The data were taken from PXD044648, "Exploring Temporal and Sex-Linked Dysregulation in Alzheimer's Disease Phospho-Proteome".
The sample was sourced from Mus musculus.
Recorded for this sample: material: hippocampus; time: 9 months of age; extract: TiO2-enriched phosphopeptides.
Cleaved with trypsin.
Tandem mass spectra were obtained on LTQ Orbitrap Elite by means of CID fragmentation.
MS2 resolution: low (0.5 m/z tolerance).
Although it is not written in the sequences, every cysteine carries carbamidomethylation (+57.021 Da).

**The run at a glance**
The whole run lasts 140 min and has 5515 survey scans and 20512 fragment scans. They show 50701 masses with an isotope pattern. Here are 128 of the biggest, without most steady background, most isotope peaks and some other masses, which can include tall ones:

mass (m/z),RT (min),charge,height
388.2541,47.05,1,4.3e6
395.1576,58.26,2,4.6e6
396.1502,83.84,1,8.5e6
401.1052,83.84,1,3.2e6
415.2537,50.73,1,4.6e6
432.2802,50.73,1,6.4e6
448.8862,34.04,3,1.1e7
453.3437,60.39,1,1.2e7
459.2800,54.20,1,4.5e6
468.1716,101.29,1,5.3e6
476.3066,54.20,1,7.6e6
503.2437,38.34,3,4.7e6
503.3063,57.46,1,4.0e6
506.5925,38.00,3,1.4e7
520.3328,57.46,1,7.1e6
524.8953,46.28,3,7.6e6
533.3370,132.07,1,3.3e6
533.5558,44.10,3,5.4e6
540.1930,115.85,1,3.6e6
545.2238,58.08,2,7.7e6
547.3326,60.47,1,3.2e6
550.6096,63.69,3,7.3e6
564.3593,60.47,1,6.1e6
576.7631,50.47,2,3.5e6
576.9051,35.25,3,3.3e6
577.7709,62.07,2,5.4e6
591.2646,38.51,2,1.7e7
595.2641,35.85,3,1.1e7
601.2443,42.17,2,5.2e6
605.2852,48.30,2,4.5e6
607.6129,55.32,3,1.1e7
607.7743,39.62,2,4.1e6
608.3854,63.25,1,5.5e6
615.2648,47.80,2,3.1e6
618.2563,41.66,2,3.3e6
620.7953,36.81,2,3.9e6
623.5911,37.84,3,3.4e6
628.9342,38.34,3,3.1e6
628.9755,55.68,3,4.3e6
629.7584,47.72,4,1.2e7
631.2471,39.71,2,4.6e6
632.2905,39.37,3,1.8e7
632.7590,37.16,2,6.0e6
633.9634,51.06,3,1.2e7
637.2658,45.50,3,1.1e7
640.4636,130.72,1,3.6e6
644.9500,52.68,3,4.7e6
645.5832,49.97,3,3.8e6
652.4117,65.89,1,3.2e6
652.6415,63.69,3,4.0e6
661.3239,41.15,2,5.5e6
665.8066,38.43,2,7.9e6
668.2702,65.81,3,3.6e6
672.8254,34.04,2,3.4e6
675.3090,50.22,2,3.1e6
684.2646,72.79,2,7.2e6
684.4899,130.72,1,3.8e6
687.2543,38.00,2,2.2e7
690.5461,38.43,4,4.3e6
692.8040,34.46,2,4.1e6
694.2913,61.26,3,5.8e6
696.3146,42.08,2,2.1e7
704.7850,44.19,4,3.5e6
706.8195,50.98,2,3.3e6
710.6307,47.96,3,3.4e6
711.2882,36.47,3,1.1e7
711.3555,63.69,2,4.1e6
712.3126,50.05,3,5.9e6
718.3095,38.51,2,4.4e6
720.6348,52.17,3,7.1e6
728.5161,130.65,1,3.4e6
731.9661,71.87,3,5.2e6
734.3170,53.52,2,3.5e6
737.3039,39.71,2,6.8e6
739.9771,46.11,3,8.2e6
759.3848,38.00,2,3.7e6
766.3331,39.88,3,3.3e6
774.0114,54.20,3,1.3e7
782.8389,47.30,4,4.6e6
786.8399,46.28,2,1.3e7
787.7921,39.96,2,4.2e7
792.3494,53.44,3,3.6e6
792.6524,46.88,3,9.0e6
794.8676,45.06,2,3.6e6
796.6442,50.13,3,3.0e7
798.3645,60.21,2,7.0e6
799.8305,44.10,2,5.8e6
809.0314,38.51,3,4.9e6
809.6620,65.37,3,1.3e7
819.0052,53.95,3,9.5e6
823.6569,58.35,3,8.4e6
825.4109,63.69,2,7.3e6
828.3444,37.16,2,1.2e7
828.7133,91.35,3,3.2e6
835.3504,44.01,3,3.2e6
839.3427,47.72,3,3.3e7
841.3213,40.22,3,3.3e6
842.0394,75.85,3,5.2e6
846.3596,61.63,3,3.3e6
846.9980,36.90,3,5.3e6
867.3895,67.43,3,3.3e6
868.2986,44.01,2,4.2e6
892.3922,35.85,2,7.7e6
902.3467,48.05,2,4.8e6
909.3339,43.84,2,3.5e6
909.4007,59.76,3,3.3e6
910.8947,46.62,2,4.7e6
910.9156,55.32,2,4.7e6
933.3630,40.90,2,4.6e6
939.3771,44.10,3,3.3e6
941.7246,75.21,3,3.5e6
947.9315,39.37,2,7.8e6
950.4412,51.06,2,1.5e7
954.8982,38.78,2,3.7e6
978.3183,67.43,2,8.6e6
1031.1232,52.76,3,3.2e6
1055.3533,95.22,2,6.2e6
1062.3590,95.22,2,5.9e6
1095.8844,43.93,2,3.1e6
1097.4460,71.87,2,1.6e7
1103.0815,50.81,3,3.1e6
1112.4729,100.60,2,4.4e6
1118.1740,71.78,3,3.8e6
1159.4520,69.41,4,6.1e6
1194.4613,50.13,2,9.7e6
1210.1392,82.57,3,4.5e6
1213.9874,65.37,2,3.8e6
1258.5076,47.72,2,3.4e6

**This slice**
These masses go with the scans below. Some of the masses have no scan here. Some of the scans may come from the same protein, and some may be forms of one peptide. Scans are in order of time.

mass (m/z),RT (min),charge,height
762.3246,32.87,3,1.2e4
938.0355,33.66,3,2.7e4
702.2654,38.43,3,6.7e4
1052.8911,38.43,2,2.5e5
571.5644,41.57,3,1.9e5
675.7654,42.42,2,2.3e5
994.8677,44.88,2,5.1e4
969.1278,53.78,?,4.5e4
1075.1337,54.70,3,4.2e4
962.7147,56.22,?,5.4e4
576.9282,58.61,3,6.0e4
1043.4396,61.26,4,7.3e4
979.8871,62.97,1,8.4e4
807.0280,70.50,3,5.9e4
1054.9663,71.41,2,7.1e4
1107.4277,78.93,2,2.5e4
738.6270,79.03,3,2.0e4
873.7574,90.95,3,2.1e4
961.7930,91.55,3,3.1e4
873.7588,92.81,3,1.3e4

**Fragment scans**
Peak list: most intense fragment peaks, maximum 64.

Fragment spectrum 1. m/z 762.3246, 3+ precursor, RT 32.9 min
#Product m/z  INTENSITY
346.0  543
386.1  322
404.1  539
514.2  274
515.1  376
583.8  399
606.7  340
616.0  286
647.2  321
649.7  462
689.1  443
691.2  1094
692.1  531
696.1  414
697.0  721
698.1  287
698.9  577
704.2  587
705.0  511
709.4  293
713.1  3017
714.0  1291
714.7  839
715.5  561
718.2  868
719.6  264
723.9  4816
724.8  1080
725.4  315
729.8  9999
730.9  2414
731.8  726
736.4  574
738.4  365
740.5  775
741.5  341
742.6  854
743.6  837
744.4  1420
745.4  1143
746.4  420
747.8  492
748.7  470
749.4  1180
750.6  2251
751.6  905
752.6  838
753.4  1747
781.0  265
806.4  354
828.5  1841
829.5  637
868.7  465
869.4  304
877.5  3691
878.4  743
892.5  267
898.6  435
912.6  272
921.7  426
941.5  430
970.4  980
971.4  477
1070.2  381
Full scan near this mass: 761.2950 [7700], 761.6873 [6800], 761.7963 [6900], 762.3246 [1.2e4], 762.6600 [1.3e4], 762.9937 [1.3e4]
Rank 1: DSNSKPPSNKQDT[Phospho]DTEDAQK - likely, 65% or DSNSKPPS[Phospho]NKQDTDTEDAQK - long shot, 30%
The peaks do not settle the modification site.
Source protein: Neurabin-1 (Ppp1r9a, H3BJD6)
Matched peaks for the leading candidate:
b4: 404.1
b5-H2O: 514.2
y10++: 616.0
y6: 691.2
y6 isotope: 692.1
p-H3PO4+++: 729.8
b13++: 740.5
y7: 806.4
y15-H3PO4++: 828.5
y15++: 877.5
y16-H3PO4++: 892.5
b17-H3PO4++: 921.7
y16++: 941.5
b17++: 970.4

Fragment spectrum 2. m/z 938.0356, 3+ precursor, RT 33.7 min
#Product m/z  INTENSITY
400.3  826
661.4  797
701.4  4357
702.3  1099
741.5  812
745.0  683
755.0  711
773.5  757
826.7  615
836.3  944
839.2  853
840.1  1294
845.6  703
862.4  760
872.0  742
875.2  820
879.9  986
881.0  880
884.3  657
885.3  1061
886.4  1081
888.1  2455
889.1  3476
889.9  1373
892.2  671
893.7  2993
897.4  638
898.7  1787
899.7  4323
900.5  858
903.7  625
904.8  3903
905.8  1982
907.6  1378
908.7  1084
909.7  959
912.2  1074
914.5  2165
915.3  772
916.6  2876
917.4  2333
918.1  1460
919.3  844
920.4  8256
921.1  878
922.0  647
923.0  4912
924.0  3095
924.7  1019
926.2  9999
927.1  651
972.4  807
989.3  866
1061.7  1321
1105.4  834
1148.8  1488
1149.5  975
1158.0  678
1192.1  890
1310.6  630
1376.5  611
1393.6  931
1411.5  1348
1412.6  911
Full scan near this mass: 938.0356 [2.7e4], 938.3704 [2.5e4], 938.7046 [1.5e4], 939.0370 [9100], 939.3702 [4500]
Rank 1: GGGGNSSSSGSGSGSGSGSPSTGSSGSSSS[Phospho]PGAR - long shot, 35% or GGGGNSSSSGSGSGSGSGSPSTGSSGS[Phospho]SSSPGAR - long shot, 15% or GGGGNSSSSGSGSGSGSGSPSTGSSGSS[Phospho]SSPGAR - long shot, 15% or GGGGNSSSSGSGSGSGSGSPSTGSSGSSS[Phospho]SPGAR - long shot, 15%
The peaks do not settle the modification site.
Source protein: Aspartyl/asparaginyl beta-hydroxylase (Asph, Q8BSY0)
Matched peaks for the leading candidate:
y4: 400.3
y15++: 701.4
y7: 741.5
y16++: 745.0
b20++: 755.0
y17++: 773.5
y20-H3PO4++ or b22-H2O++: 840.1
y19++: 845.6
y20-H2O++: 879.9
y9: 885.3
y20++: 889.1
b12: 892.2
y22-H3PO4++ or b24-H2O++: 912.2
b24++: 921.1
y10: 972.4
y23++: 989.3
y25++: 1061.7
b15-H2O or y26++: 1105.4
y27++: 1148.8
b30-H3PO4++: 1158.0
y28++: 1192.1
b33-H2O++: 1310.6
b19-H2O: 1393.6
b19: 1411.5
b19 isotope: 1412.6

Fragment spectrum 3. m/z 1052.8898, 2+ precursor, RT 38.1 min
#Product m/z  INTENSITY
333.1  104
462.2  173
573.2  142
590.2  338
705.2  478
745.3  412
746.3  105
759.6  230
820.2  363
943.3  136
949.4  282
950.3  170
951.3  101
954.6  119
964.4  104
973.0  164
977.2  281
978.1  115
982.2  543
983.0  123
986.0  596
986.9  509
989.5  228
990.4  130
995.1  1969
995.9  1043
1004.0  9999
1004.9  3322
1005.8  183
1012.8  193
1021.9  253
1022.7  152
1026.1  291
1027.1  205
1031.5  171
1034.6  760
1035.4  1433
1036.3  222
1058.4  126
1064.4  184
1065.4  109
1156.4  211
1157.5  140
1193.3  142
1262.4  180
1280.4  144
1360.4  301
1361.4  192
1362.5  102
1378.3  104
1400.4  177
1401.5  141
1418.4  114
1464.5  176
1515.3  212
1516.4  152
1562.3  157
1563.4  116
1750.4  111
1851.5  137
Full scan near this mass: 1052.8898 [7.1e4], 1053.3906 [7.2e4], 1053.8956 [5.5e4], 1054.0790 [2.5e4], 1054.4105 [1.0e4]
Rank 1: PGVTSTSDS[Phospho]EDEDDQEGEK - very likely, 95%
Source protein: PC4 and SFRS1-interacting protein (Psip1, Q99JF8)
Matched peaks:
y3: 333.1
y4: 462.2
y5: 590.2
y6: 705.2
b8: 745.3
b8 isotope: 746.3
y7: 820.2
b10-H3PO4: 943.3
y8: 949.4
y8 isotope: 950.3
y18-H2O++: 995.1
p-H3PO4++: 1004.0
b11-H3PO4: 1058.4
b11: 1156.4
b11 isotope: 1157.5
y11-H3PO4: 1262.4
y11: 1360.4
y11 isotope: 1361.4
b13: 1400.4
b13 isotope: 1401.5
y13-H3PO4: 1464.5
b14: 1515.3
b14 isotope: 1516.4

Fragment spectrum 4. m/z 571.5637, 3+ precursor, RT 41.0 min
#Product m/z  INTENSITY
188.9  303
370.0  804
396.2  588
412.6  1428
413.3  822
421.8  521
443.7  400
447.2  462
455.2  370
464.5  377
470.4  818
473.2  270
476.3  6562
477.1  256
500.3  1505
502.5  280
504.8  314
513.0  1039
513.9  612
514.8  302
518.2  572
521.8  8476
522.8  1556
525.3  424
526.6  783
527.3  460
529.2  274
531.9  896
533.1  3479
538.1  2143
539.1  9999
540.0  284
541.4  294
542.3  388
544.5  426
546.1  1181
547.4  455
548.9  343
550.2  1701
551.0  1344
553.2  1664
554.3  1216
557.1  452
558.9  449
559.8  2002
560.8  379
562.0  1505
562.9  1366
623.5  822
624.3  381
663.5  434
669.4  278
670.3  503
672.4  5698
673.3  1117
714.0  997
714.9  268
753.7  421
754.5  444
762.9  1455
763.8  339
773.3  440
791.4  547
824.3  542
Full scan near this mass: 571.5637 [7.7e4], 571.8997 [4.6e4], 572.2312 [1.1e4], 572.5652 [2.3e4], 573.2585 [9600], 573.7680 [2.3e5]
Rank 1: TST[Phospho]PVRS[Phospho]PGGSTM[Oxidation]MK - likely, 80% or TST[Phospho]PVRS[Phospho]PGGSTMM[Oxidation]K - long shot, 15%
The peaks do not settle the modification site.
Source protein: Paralemmin-1 (Palm, Q9Z0P4)
Matched peaks for the leading candidate:
b2: 188.9
b3: 370.0
b7-H3PO4++: 396.2
y8++: 412.6
y9-H3PO4++: 447.2
b9-H3PO4++: 473.2
y13-H3PO4+++: 476.3
y10-H3PO4++: 525.3
y14+++ or a5: 538.1
p-H3PO4+++: 539.1
y12-H3PO4++ or y11++: 623.5
b13-H3PO4++: 669.4
y6: 670.3
y12++: 672.4
y13-H3PO4++: 714.0
y13++: 762.9
b7-H3PO4: 791.4
y8: 824.3

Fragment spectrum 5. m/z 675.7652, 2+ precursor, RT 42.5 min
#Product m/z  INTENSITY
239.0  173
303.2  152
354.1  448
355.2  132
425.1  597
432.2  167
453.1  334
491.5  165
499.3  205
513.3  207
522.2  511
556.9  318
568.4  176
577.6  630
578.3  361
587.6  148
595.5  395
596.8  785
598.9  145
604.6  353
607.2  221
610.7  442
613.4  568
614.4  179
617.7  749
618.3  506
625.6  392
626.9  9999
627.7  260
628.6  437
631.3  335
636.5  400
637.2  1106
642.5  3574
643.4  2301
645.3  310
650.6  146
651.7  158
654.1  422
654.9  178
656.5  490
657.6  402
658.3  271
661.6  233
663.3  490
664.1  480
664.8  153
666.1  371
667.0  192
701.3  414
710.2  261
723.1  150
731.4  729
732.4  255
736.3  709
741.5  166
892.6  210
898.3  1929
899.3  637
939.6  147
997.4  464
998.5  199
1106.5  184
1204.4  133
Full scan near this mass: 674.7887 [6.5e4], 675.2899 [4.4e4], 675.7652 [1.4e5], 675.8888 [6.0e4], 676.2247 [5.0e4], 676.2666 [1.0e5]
Rank 1: S[Phospho]ADVS[Phospho]PTTEGVK - very likely, 95%
Source protein: Tripartite motif-containing protein 2 (Trim2, Q9ESN6)
Matched peaks:
b3: 354.1
b4-H3PO4: 355.2
a4: 425.1
y4: 432.2
b4: 453.1
y9++: 499.3
b5-H3PO4: 522.2
y10++: 556.9
p-H3PO4++: 626.9
y7: 731.4
y7 isotope: 732.4
y8: 898.3
y9: 997.4
y9 isotope: 998.5
b11-H3PO4: 1106.5
b11: 1204.4

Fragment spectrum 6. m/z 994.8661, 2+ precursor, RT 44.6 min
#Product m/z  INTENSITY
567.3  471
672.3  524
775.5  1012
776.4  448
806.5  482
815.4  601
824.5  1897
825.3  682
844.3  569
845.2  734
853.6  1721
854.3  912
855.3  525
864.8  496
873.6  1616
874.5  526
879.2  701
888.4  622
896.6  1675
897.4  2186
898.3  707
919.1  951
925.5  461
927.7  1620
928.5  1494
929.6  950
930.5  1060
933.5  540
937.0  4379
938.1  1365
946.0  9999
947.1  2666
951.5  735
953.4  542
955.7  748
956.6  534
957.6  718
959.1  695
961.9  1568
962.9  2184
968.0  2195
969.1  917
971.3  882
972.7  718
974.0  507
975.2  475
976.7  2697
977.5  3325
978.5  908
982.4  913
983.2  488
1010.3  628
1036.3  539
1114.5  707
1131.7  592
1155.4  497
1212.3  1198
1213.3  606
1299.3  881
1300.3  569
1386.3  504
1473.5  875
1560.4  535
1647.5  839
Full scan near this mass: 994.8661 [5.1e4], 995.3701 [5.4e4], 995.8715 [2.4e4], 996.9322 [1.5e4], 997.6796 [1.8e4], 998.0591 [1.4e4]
Rank 1: ELVSSSSSGSDS[Phospho]DS[Phospho]EVEK - very likely, 90%
Source protein: Activated RNA polymerase II transcriptional coactivator p15 (Sub1, P11031)
Matched peaks:
b7-H2O: 672.3
y15-H3PO4++: 775.5
a9: 806.5
y15++: 824.5
y17++: 930.5
p-H3PO4++: 946.0
y7: 953.4
b11: 1036.3
y10-H3PO4: 1114.5
y9: 1155.4
y10: 1212.3
y10 isotope: 1213.3
y11: 1299.3
y12: 1386.3
y13: 1473.5
y14: 1560.4
y15: 1647.5

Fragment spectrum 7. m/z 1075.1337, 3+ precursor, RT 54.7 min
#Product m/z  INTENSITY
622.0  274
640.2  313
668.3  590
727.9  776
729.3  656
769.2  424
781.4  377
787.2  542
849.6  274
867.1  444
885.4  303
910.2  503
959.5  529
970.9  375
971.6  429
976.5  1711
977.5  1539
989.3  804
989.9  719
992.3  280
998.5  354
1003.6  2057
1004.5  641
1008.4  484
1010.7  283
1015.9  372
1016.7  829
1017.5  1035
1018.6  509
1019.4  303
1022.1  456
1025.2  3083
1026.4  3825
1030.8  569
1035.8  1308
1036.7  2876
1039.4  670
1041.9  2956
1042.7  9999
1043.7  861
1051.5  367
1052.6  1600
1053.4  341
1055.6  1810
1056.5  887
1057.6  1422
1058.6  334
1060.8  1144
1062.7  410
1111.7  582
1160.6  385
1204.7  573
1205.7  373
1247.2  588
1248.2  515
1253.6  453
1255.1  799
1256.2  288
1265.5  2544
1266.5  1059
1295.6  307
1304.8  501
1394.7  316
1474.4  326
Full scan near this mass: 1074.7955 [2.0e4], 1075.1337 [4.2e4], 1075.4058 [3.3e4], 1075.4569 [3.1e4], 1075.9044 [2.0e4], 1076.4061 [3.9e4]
Rank 1: VDNSSLTGESEPQTRSPECTHES[Phospho]PLETR - likely, 75% or VDNSSLTGESEPQTRS[Phospho]PECTHESPLETR - long shot, 5%
The peaks do not settle the modification site.
Source protein: Potassium-transporting ATPase alpha chain 1 (Atp4a, Q64436), if the peptide is right
Matched peaks for the leading candidate:
b27+++: 1017.5
p-H3PO4+++: 1042.7
y9-H3PO4: 1051.5

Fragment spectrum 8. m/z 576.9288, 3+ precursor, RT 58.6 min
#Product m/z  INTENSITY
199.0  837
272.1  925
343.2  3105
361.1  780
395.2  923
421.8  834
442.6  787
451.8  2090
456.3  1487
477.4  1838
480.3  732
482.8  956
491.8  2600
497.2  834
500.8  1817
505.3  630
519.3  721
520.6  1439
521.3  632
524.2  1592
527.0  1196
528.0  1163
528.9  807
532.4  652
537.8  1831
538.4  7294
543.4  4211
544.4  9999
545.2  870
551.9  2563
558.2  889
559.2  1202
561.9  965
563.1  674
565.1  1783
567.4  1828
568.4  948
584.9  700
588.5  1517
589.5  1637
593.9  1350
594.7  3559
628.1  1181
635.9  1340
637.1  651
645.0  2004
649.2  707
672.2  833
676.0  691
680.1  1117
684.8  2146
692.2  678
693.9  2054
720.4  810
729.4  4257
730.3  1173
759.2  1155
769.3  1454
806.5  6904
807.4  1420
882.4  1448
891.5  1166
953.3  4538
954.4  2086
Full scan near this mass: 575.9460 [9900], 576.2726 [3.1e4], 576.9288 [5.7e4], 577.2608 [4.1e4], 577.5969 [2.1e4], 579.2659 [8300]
Rank 1: TRS[Phospho]PS[Phospho]PTLGESLAPR - likely, 75% or T[Phospho]RSPS[Phospho]PTLGESLAPR - long shot, 10% or T[Phospho]RS[Phospho]PSPTLGESLAPR - long shot, 5%
The peaks do not settle the modification site.
Source protein: Pleckstrin homology-like domain family B member 1 (Phldb1, Q6PDH0)
Matched peaks for the leading candidate:
y2: 272.1
y3: 343.2
b7-H3PO4++: 395.2
y8++: 421.8
b8-H3PO4++: 451.8
y4: 456.3
b9-H3PO4++: 480.3
b8++: 500.8
b4-NH3: 505.3
y5: 543.4
p-H3PO4+++: 544.4
b10-H2O++: 584.9
b11-H3PO4++: 588.5
b10++: 593.9
b12-H3PO4++: 645.0
y6 or b5-NH3: 672.2
b12++: 693.9
b13-H2O++: 720.4
y7 or b13++: 729.4

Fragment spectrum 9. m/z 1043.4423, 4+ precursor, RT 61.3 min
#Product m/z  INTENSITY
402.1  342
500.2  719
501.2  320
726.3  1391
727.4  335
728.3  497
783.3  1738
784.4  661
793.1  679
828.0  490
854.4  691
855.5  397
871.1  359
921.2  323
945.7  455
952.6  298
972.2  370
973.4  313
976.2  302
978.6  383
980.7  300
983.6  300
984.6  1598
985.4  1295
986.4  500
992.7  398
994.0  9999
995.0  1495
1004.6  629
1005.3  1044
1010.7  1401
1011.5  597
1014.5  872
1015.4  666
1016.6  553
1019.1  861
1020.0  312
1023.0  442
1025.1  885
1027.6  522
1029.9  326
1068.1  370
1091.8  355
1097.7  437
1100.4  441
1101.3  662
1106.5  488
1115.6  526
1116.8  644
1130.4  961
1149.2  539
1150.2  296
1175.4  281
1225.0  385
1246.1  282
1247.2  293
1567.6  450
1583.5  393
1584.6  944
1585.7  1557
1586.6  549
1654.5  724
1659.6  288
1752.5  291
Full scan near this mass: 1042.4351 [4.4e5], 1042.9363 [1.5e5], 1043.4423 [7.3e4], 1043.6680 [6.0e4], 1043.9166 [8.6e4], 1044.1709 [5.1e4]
Rank 1: LPDEFLSSPLEPGACNGSRSSYEGDEEEEM[Oxidation]DHQEEGK - toss-up, 60%
Source protein: Ubiquitin carboxyl-terminal hydrolase 4 (Usp4, P35123), if the peptide is right
Matched peaks:
b19-H2O++: 1005.3
b19++: 1014.5
y27-H2O+++ or y27-NH3+++: 1019.1
y27+++: 1025.1
y9-H2O: 1100.4
y28-NH3++ or y28-H2O++: 1584.6
a15: 1585.7
y14-H2O: 1659.6

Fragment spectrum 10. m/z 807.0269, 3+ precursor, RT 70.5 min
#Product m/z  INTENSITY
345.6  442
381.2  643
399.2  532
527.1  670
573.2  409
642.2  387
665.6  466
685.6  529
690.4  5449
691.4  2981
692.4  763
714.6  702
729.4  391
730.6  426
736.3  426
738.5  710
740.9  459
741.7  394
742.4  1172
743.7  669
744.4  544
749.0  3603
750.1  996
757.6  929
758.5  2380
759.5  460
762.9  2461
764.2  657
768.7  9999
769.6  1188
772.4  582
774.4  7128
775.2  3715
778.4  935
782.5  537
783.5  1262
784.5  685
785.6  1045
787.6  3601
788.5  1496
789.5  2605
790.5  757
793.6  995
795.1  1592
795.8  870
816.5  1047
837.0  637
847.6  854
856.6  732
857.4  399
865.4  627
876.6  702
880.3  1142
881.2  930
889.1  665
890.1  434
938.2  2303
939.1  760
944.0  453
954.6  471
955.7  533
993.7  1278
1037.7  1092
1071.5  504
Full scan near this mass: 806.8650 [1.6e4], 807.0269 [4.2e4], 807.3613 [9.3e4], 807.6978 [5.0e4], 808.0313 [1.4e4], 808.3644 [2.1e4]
Rank 1: ESEAQDSVSRGS[Phospho]DDSVPVISFK - toss-up, 60% or ESEAQDSVS[Phospho]RGSDDSVPVISFK - long shot, 30%
The peaks do not settle the modification site.
Source protein: Ribosomal protein S6 kinase delta-1 (Rps6kc1, Q8BLK9)
Matched peaks for the leading candidate:
y3: 381.2
b4-H2O: 399.2
b6-H2O: 642.2
y6: 690.4
y6 isotope: 691.4
y14-H3PO4++: 738.5
p-H3PO4+++: 774.4
y14-H2O++: 778.4
y14++: 787.6
y7: 789.5
y7 isotope: 790.5
y15++: 837.0
y8: 876.6
y16++: 880.3
y17-H3PO4++: 889.1
y17++: 938.2
y19++: 1037.7
b10-H2O: 1071.5

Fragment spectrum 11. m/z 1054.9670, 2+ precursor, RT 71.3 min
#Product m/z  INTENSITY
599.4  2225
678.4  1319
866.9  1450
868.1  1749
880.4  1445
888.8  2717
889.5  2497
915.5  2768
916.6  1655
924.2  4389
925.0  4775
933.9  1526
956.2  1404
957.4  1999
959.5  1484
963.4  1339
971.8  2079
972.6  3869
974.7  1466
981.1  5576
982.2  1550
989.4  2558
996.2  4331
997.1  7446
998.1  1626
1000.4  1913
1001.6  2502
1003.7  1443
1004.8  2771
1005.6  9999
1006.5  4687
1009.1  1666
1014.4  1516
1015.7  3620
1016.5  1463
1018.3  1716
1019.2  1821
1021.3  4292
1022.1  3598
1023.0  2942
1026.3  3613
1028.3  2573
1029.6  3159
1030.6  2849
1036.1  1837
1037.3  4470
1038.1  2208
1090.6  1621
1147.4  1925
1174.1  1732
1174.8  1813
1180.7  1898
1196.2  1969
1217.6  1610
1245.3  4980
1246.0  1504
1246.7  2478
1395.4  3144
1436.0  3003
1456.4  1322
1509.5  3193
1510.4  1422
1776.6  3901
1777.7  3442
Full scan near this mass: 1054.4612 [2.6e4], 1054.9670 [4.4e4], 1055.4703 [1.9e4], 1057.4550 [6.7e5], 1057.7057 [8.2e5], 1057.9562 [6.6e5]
Rank 1: EAAGGNDSSGATS[Phospho]PINPAVALE via the M+1 peak - toss-up, 50%
Source protein: Neural cell adhesion molecule L1 (L1cam, P11627), if the peptide is right
Matched peaks:
y6: 599.4
b12-H2O: 1000.4
p-H3PO4++: 1005.6
b12: 1018.3
y10: 1090.6
b15: 1395.4
b16: 1509.5
b16 isotope: 1510.4
b19: 1776.6
b19 isotope: 1777.7

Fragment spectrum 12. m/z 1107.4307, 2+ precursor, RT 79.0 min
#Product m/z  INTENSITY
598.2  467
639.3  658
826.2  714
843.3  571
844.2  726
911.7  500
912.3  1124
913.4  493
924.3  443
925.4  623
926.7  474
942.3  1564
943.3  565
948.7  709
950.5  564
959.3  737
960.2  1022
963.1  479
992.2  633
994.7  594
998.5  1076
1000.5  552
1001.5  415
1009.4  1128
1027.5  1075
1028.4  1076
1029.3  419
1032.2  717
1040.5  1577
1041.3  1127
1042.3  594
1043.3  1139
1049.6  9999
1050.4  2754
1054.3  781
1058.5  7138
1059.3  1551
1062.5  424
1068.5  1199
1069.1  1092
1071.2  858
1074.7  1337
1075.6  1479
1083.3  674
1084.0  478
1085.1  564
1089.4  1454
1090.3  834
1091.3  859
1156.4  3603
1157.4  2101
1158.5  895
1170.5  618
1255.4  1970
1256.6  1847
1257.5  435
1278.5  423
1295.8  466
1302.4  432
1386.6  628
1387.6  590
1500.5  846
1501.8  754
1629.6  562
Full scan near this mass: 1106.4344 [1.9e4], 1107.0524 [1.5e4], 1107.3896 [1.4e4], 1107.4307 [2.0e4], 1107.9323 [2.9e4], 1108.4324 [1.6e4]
Rank 1: DSSS[Phospho]QENMVEDCLYETVK - toss-up, 50% or DS[Phospho]SSQENMVEDCLYETVK - long shot, 25% or DSS[Phospho]SQENMVEDCLYETVK - long shot, 25%
The peaks do not settle the modification site.
Source protein: Phosphoprotein associated with glycosphingolipid-enriched microdomains 1 (Pag1, Q3U1F9)
Matched peaks for the leading candidate:
y5: 639.3
y7: 912.3
y7 isotope: 913.4
b8-NH3: 942.3
b8-NH3 isotope: 943.3
b8: 959.3
b9-H3PO4: 960.2
y8-H2O: 1009.4
y8: 1027.5
y17++: 1049.6
p-H3PO4++: 1058.5
b10-H3PO4: 1089.4
b10-H3PO4 isotope: 1090.3
y9: 1156.4
y9 isotope: 1157.4
y10: 1255.4
y10 isotope: 1256.6
b11: 1302.4
y11: 1386.6
y11 isotope: 1387.6
y12: 1500.5
y13: 1629.6

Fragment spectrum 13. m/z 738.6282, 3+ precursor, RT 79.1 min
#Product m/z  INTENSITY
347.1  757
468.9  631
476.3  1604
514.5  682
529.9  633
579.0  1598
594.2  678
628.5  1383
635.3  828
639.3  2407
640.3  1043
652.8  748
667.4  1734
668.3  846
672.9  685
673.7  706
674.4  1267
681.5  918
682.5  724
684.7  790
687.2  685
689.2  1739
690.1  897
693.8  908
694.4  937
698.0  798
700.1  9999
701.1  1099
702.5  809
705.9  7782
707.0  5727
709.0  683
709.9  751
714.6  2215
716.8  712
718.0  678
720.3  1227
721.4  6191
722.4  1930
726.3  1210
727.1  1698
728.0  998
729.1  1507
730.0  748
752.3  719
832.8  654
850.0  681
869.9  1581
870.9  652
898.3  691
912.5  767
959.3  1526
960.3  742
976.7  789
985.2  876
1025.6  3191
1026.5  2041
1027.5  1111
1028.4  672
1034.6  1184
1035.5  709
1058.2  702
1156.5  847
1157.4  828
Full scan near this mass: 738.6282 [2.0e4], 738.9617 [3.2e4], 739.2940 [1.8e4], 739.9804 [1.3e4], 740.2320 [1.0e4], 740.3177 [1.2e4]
Rank 1: DSSS[Phospho]QENMVEDCLYETVK - long shot, 35% or DSS[Phospho]SQENMVEDCLYETVK - long shot, 30% or DS[Phospho]SSQENMVEDCLYETVK - long shot, 30%
The peaks do not settle the modification site.
Source protein: Phosphoprotein associated with glycosphingolipid-enriched microdomains 1 (Pag1, Q3U1F9)
Matched peaks for the leading candidate:
y3: 347.1
y4: 476.3
b9++: 529.9
y9++: 579.0
b10++: 594.2
y10++: 628.5
y5: 639.3
y5 isotope: 640.3
y11++: 693.8
p-H3PO4+++: 705.9
y6: 752.3
b14++: 869.9
y7: 912.5
b8: 959.3
b8 isotope: 960.3
b16++ or b17-H3PO4++: 985.2
b17-H2O++: 1025.6
y8: 1027.5
y8 isotope: 1028.4
b17++: 1034.6
y9: 1156.5

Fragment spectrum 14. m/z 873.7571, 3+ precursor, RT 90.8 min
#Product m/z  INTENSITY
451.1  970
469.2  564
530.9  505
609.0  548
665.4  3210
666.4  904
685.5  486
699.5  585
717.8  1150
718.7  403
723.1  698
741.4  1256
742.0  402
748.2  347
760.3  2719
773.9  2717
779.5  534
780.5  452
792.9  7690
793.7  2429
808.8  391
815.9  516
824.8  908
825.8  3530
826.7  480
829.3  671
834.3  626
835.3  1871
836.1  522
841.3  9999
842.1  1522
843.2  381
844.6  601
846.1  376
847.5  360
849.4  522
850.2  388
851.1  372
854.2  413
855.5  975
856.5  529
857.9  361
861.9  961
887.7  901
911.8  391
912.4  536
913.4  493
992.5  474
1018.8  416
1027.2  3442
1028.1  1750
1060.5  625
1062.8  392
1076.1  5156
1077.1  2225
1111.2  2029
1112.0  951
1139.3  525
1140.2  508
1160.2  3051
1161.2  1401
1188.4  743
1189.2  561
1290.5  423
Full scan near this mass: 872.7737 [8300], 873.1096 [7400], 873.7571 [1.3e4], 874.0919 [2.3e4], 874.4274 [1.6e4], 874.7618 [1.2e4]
Rank 1: GSVGPAPS[Phospho]LSELDLRPPS[Phospho]PINLSR - likely, 75% or GSVGPAPSLS[Phospho]ELDLRPPS[Phospho]PINLSR - long shot, 20%
The peaks do not settle the modification site.
Source protein: Proline-rich transmembrane protein 3 (Prrt3, Q6PE13)
Matched peaks for the leading candidate:
b6: 469.2
y11++: 665.4
y6: 699.5
y18+++: 717.8
y12++: 723.1
y19+++ or y20-H3PO4+++: 741.4
b9-H3PO4: 748.2
y20+++: 773.9
y13++: 779.5
y21+++: 792.9
y22+++: 825.8
p-H3PO4+++: 841.3
y15++: 887.7
y18-H3PO4++ or y17++: 1027.2
y9: 1060.5
y19-H3PO4++: 1062.8
y18++: 1076.1
y20-H3PO4++: 1111.2
y20++: 1160.2
b13: 1290.5

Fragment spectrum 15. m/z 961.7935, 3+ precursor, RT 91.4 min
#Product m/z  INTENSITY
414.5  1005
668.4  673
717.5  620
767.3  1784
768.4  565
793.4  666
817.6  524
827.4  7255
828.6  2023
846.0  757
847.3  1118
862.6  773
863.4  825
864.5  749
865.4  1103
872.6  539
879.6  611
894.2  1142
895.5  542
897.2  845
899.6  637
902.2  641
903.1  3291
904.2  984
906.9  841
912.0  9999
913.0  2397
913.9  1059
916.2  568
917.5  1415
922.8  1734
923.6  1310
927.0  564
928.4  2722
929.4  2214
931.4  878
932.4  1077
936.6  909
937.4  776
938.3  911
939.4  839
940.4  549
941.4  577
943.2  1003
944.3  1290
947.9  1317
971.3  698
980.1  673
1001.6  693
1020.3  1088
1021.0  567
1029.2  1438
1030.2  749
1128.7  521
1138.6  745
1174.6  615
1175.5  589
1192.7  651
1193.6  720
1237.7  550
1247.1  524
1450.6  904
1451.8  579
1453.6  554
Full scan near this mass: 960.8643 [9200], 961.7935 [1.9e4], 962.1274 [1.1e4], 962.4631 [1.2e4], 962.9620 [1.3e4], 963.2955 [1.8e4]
Rank 1: TEAVS[Phospho]PTVSQLSAVFENSEPPGALTSGK - likely, 80%
Source protein: Neurabin-1 (Ppp1r9a, H3BJD6), if the peptide is right
Matched peaks:
y9++: 414.5
b7-H3PO4: 668.4
y15++ or b8-H3PO4: 767.3
y9: 827.4
y9 isotope: 828.6
y17++: 846.0
b8-H2O: 847.3
b8: 865.4
b17-H2O++: 912.0
b19-H3PO4++: 980.1
b19++: 1029.2
b11: 1193.6
b24-H2O++: 1237.7
b14: 1450.6

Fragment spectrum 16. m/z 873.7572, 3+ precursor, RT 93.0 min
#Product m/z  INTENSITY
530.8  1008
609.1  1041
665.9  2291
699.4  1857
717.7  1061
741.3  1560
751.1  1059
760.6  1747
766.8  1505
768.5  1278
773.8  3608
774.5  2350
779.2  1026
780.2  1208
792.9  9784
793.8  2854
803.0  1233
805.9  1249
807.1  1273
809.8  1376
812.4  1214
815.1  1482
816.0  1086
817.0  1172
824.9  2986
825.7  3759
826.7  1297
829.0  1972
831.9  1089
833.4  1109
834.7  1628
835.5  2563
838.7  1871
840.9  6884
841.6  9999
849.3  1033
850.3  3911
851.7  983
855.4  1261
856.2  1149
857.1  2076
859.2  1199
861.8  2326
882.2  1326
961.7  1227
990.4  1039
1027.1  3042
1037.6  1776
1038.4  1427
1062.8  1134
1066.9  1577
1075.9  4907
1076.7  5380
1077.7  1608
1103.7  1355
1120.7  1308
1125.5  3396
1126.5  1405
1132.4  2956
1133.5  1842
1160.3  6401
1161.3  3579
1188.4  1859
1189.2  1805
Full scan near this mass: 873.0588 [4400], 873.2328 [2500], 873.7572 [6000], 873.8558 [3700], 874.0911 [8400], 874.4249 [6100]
Rank 1: GSVGPAPS[Phospho]LSELDLRPPS[Phospho]PINLSR - likely, 65% or GSVGPAPSLS[Phospho]ELDLRPPS[Phospho]PINLSR - long shot, 20% or GSVGPAPS[Phospho]LSELDLRPPSPINLS[Phospho]R - long shot, 5%
The peaks do not settle the modification site.
Source protein: Proline-rich transmembrane protein 3 (Prrt3, Q6PE13)
Matched peaks for the leading candidate:
y6: 699.4
y7-H3PO4: 768.5
y20+++: 773.8
b16-H3PO4++ or b15++: 780.2
y21+++: 792.9
y22+++: 825.7
p-H3PO4+++: 841.6
y18-H3PO4++ or y17++: 1027.1
y18++: 1075.9
y20++: 1160.3

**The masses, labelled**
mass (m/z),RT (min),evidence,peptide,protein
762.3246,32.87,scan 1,DSNSKPPSNKQDT[Phospho]DTEDAQK (site uncertain),Ppp1r9a
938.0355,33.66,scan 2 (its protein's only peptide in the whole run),GGGGNSSSSGSGSGSGSGSPSTGSSGSSSS[Phospho]PGAR (site uncertain),Asph (rests on one peptide)
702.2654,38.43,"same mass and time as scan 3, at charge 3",PGVTSTSDS[Phospho]EDEDDQEGEK,Psip1
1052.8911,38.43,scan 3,PGVTSTSDS[Phospho]EDEDDQEGEK,Psip1
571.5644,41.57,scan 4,TST[Phospho]PVRS[Phospho]PGGSTM[Oxidation]MK (site uncertain),Palm
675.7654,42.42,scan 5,S[Phospho]ADVS[Phospho]PTTEGVK,Trim2
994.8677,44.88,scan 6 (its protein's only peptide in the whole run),ELVSSSSSGSDS[Phospho]DS[Phospho]EVEK,Sub1 (rests on one peptide)
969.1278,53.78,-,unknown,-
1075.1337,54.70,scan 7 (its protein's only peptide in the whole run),VDNSSLTGESEPQTRSPECTHES[Phospho]PLETR (uncertain),"Atp4a, if the peptide is right (rests on one peptide)"
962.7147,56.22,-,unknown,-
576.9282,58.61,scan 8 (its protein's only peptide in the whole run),TRS[Phospho]PS[Phospho]PTLGESLAPR (site uncertain),Phldb1 (rests on one peptide)
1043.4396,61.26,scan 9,LPDEFLSSPLEPGACNGSRSSYEGDEEEEM[Oxidation]DHQEEGK (uncertain),"Usp4, if the peptide is right"
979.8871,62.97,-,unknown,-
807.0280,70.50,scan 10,ESEAQDSVSRGS[Phospho]DDSVPVISFK (site uncertain),Rps6kc1
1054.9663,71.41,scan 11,EAAGGNDSSGATS[Phospho]PINPAVALE via the M+1 peak (uncertain),"L1cam, if the peptide is right"
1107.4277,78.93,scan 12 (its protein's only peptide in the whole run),DSSS[Phospho]QENMVEDCLYETVK (site uncertain),Pag1 (rests on one peptide)
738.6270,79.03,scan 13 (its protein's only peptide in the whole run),DSSS[Phospho]QENMVEDCLYETVK (site uncertain),Pag1 (rests on one peptide)
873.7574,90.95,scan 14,GSVGPAPS[Phospho]LSELDLRPPS[Phospho]PINLSR (site uncertain),Prrt3
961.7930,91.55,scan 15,TEAVS[Phospho]PTVSQLSAVFENSEPPGALTSGK (uncertain),"Ppp1r9a, if the peptide is right"
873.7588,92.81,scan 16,GSVGPAPS[Phospho]LSELDLRPPS[Phospho]PINLSR (site uncertain),Prrt3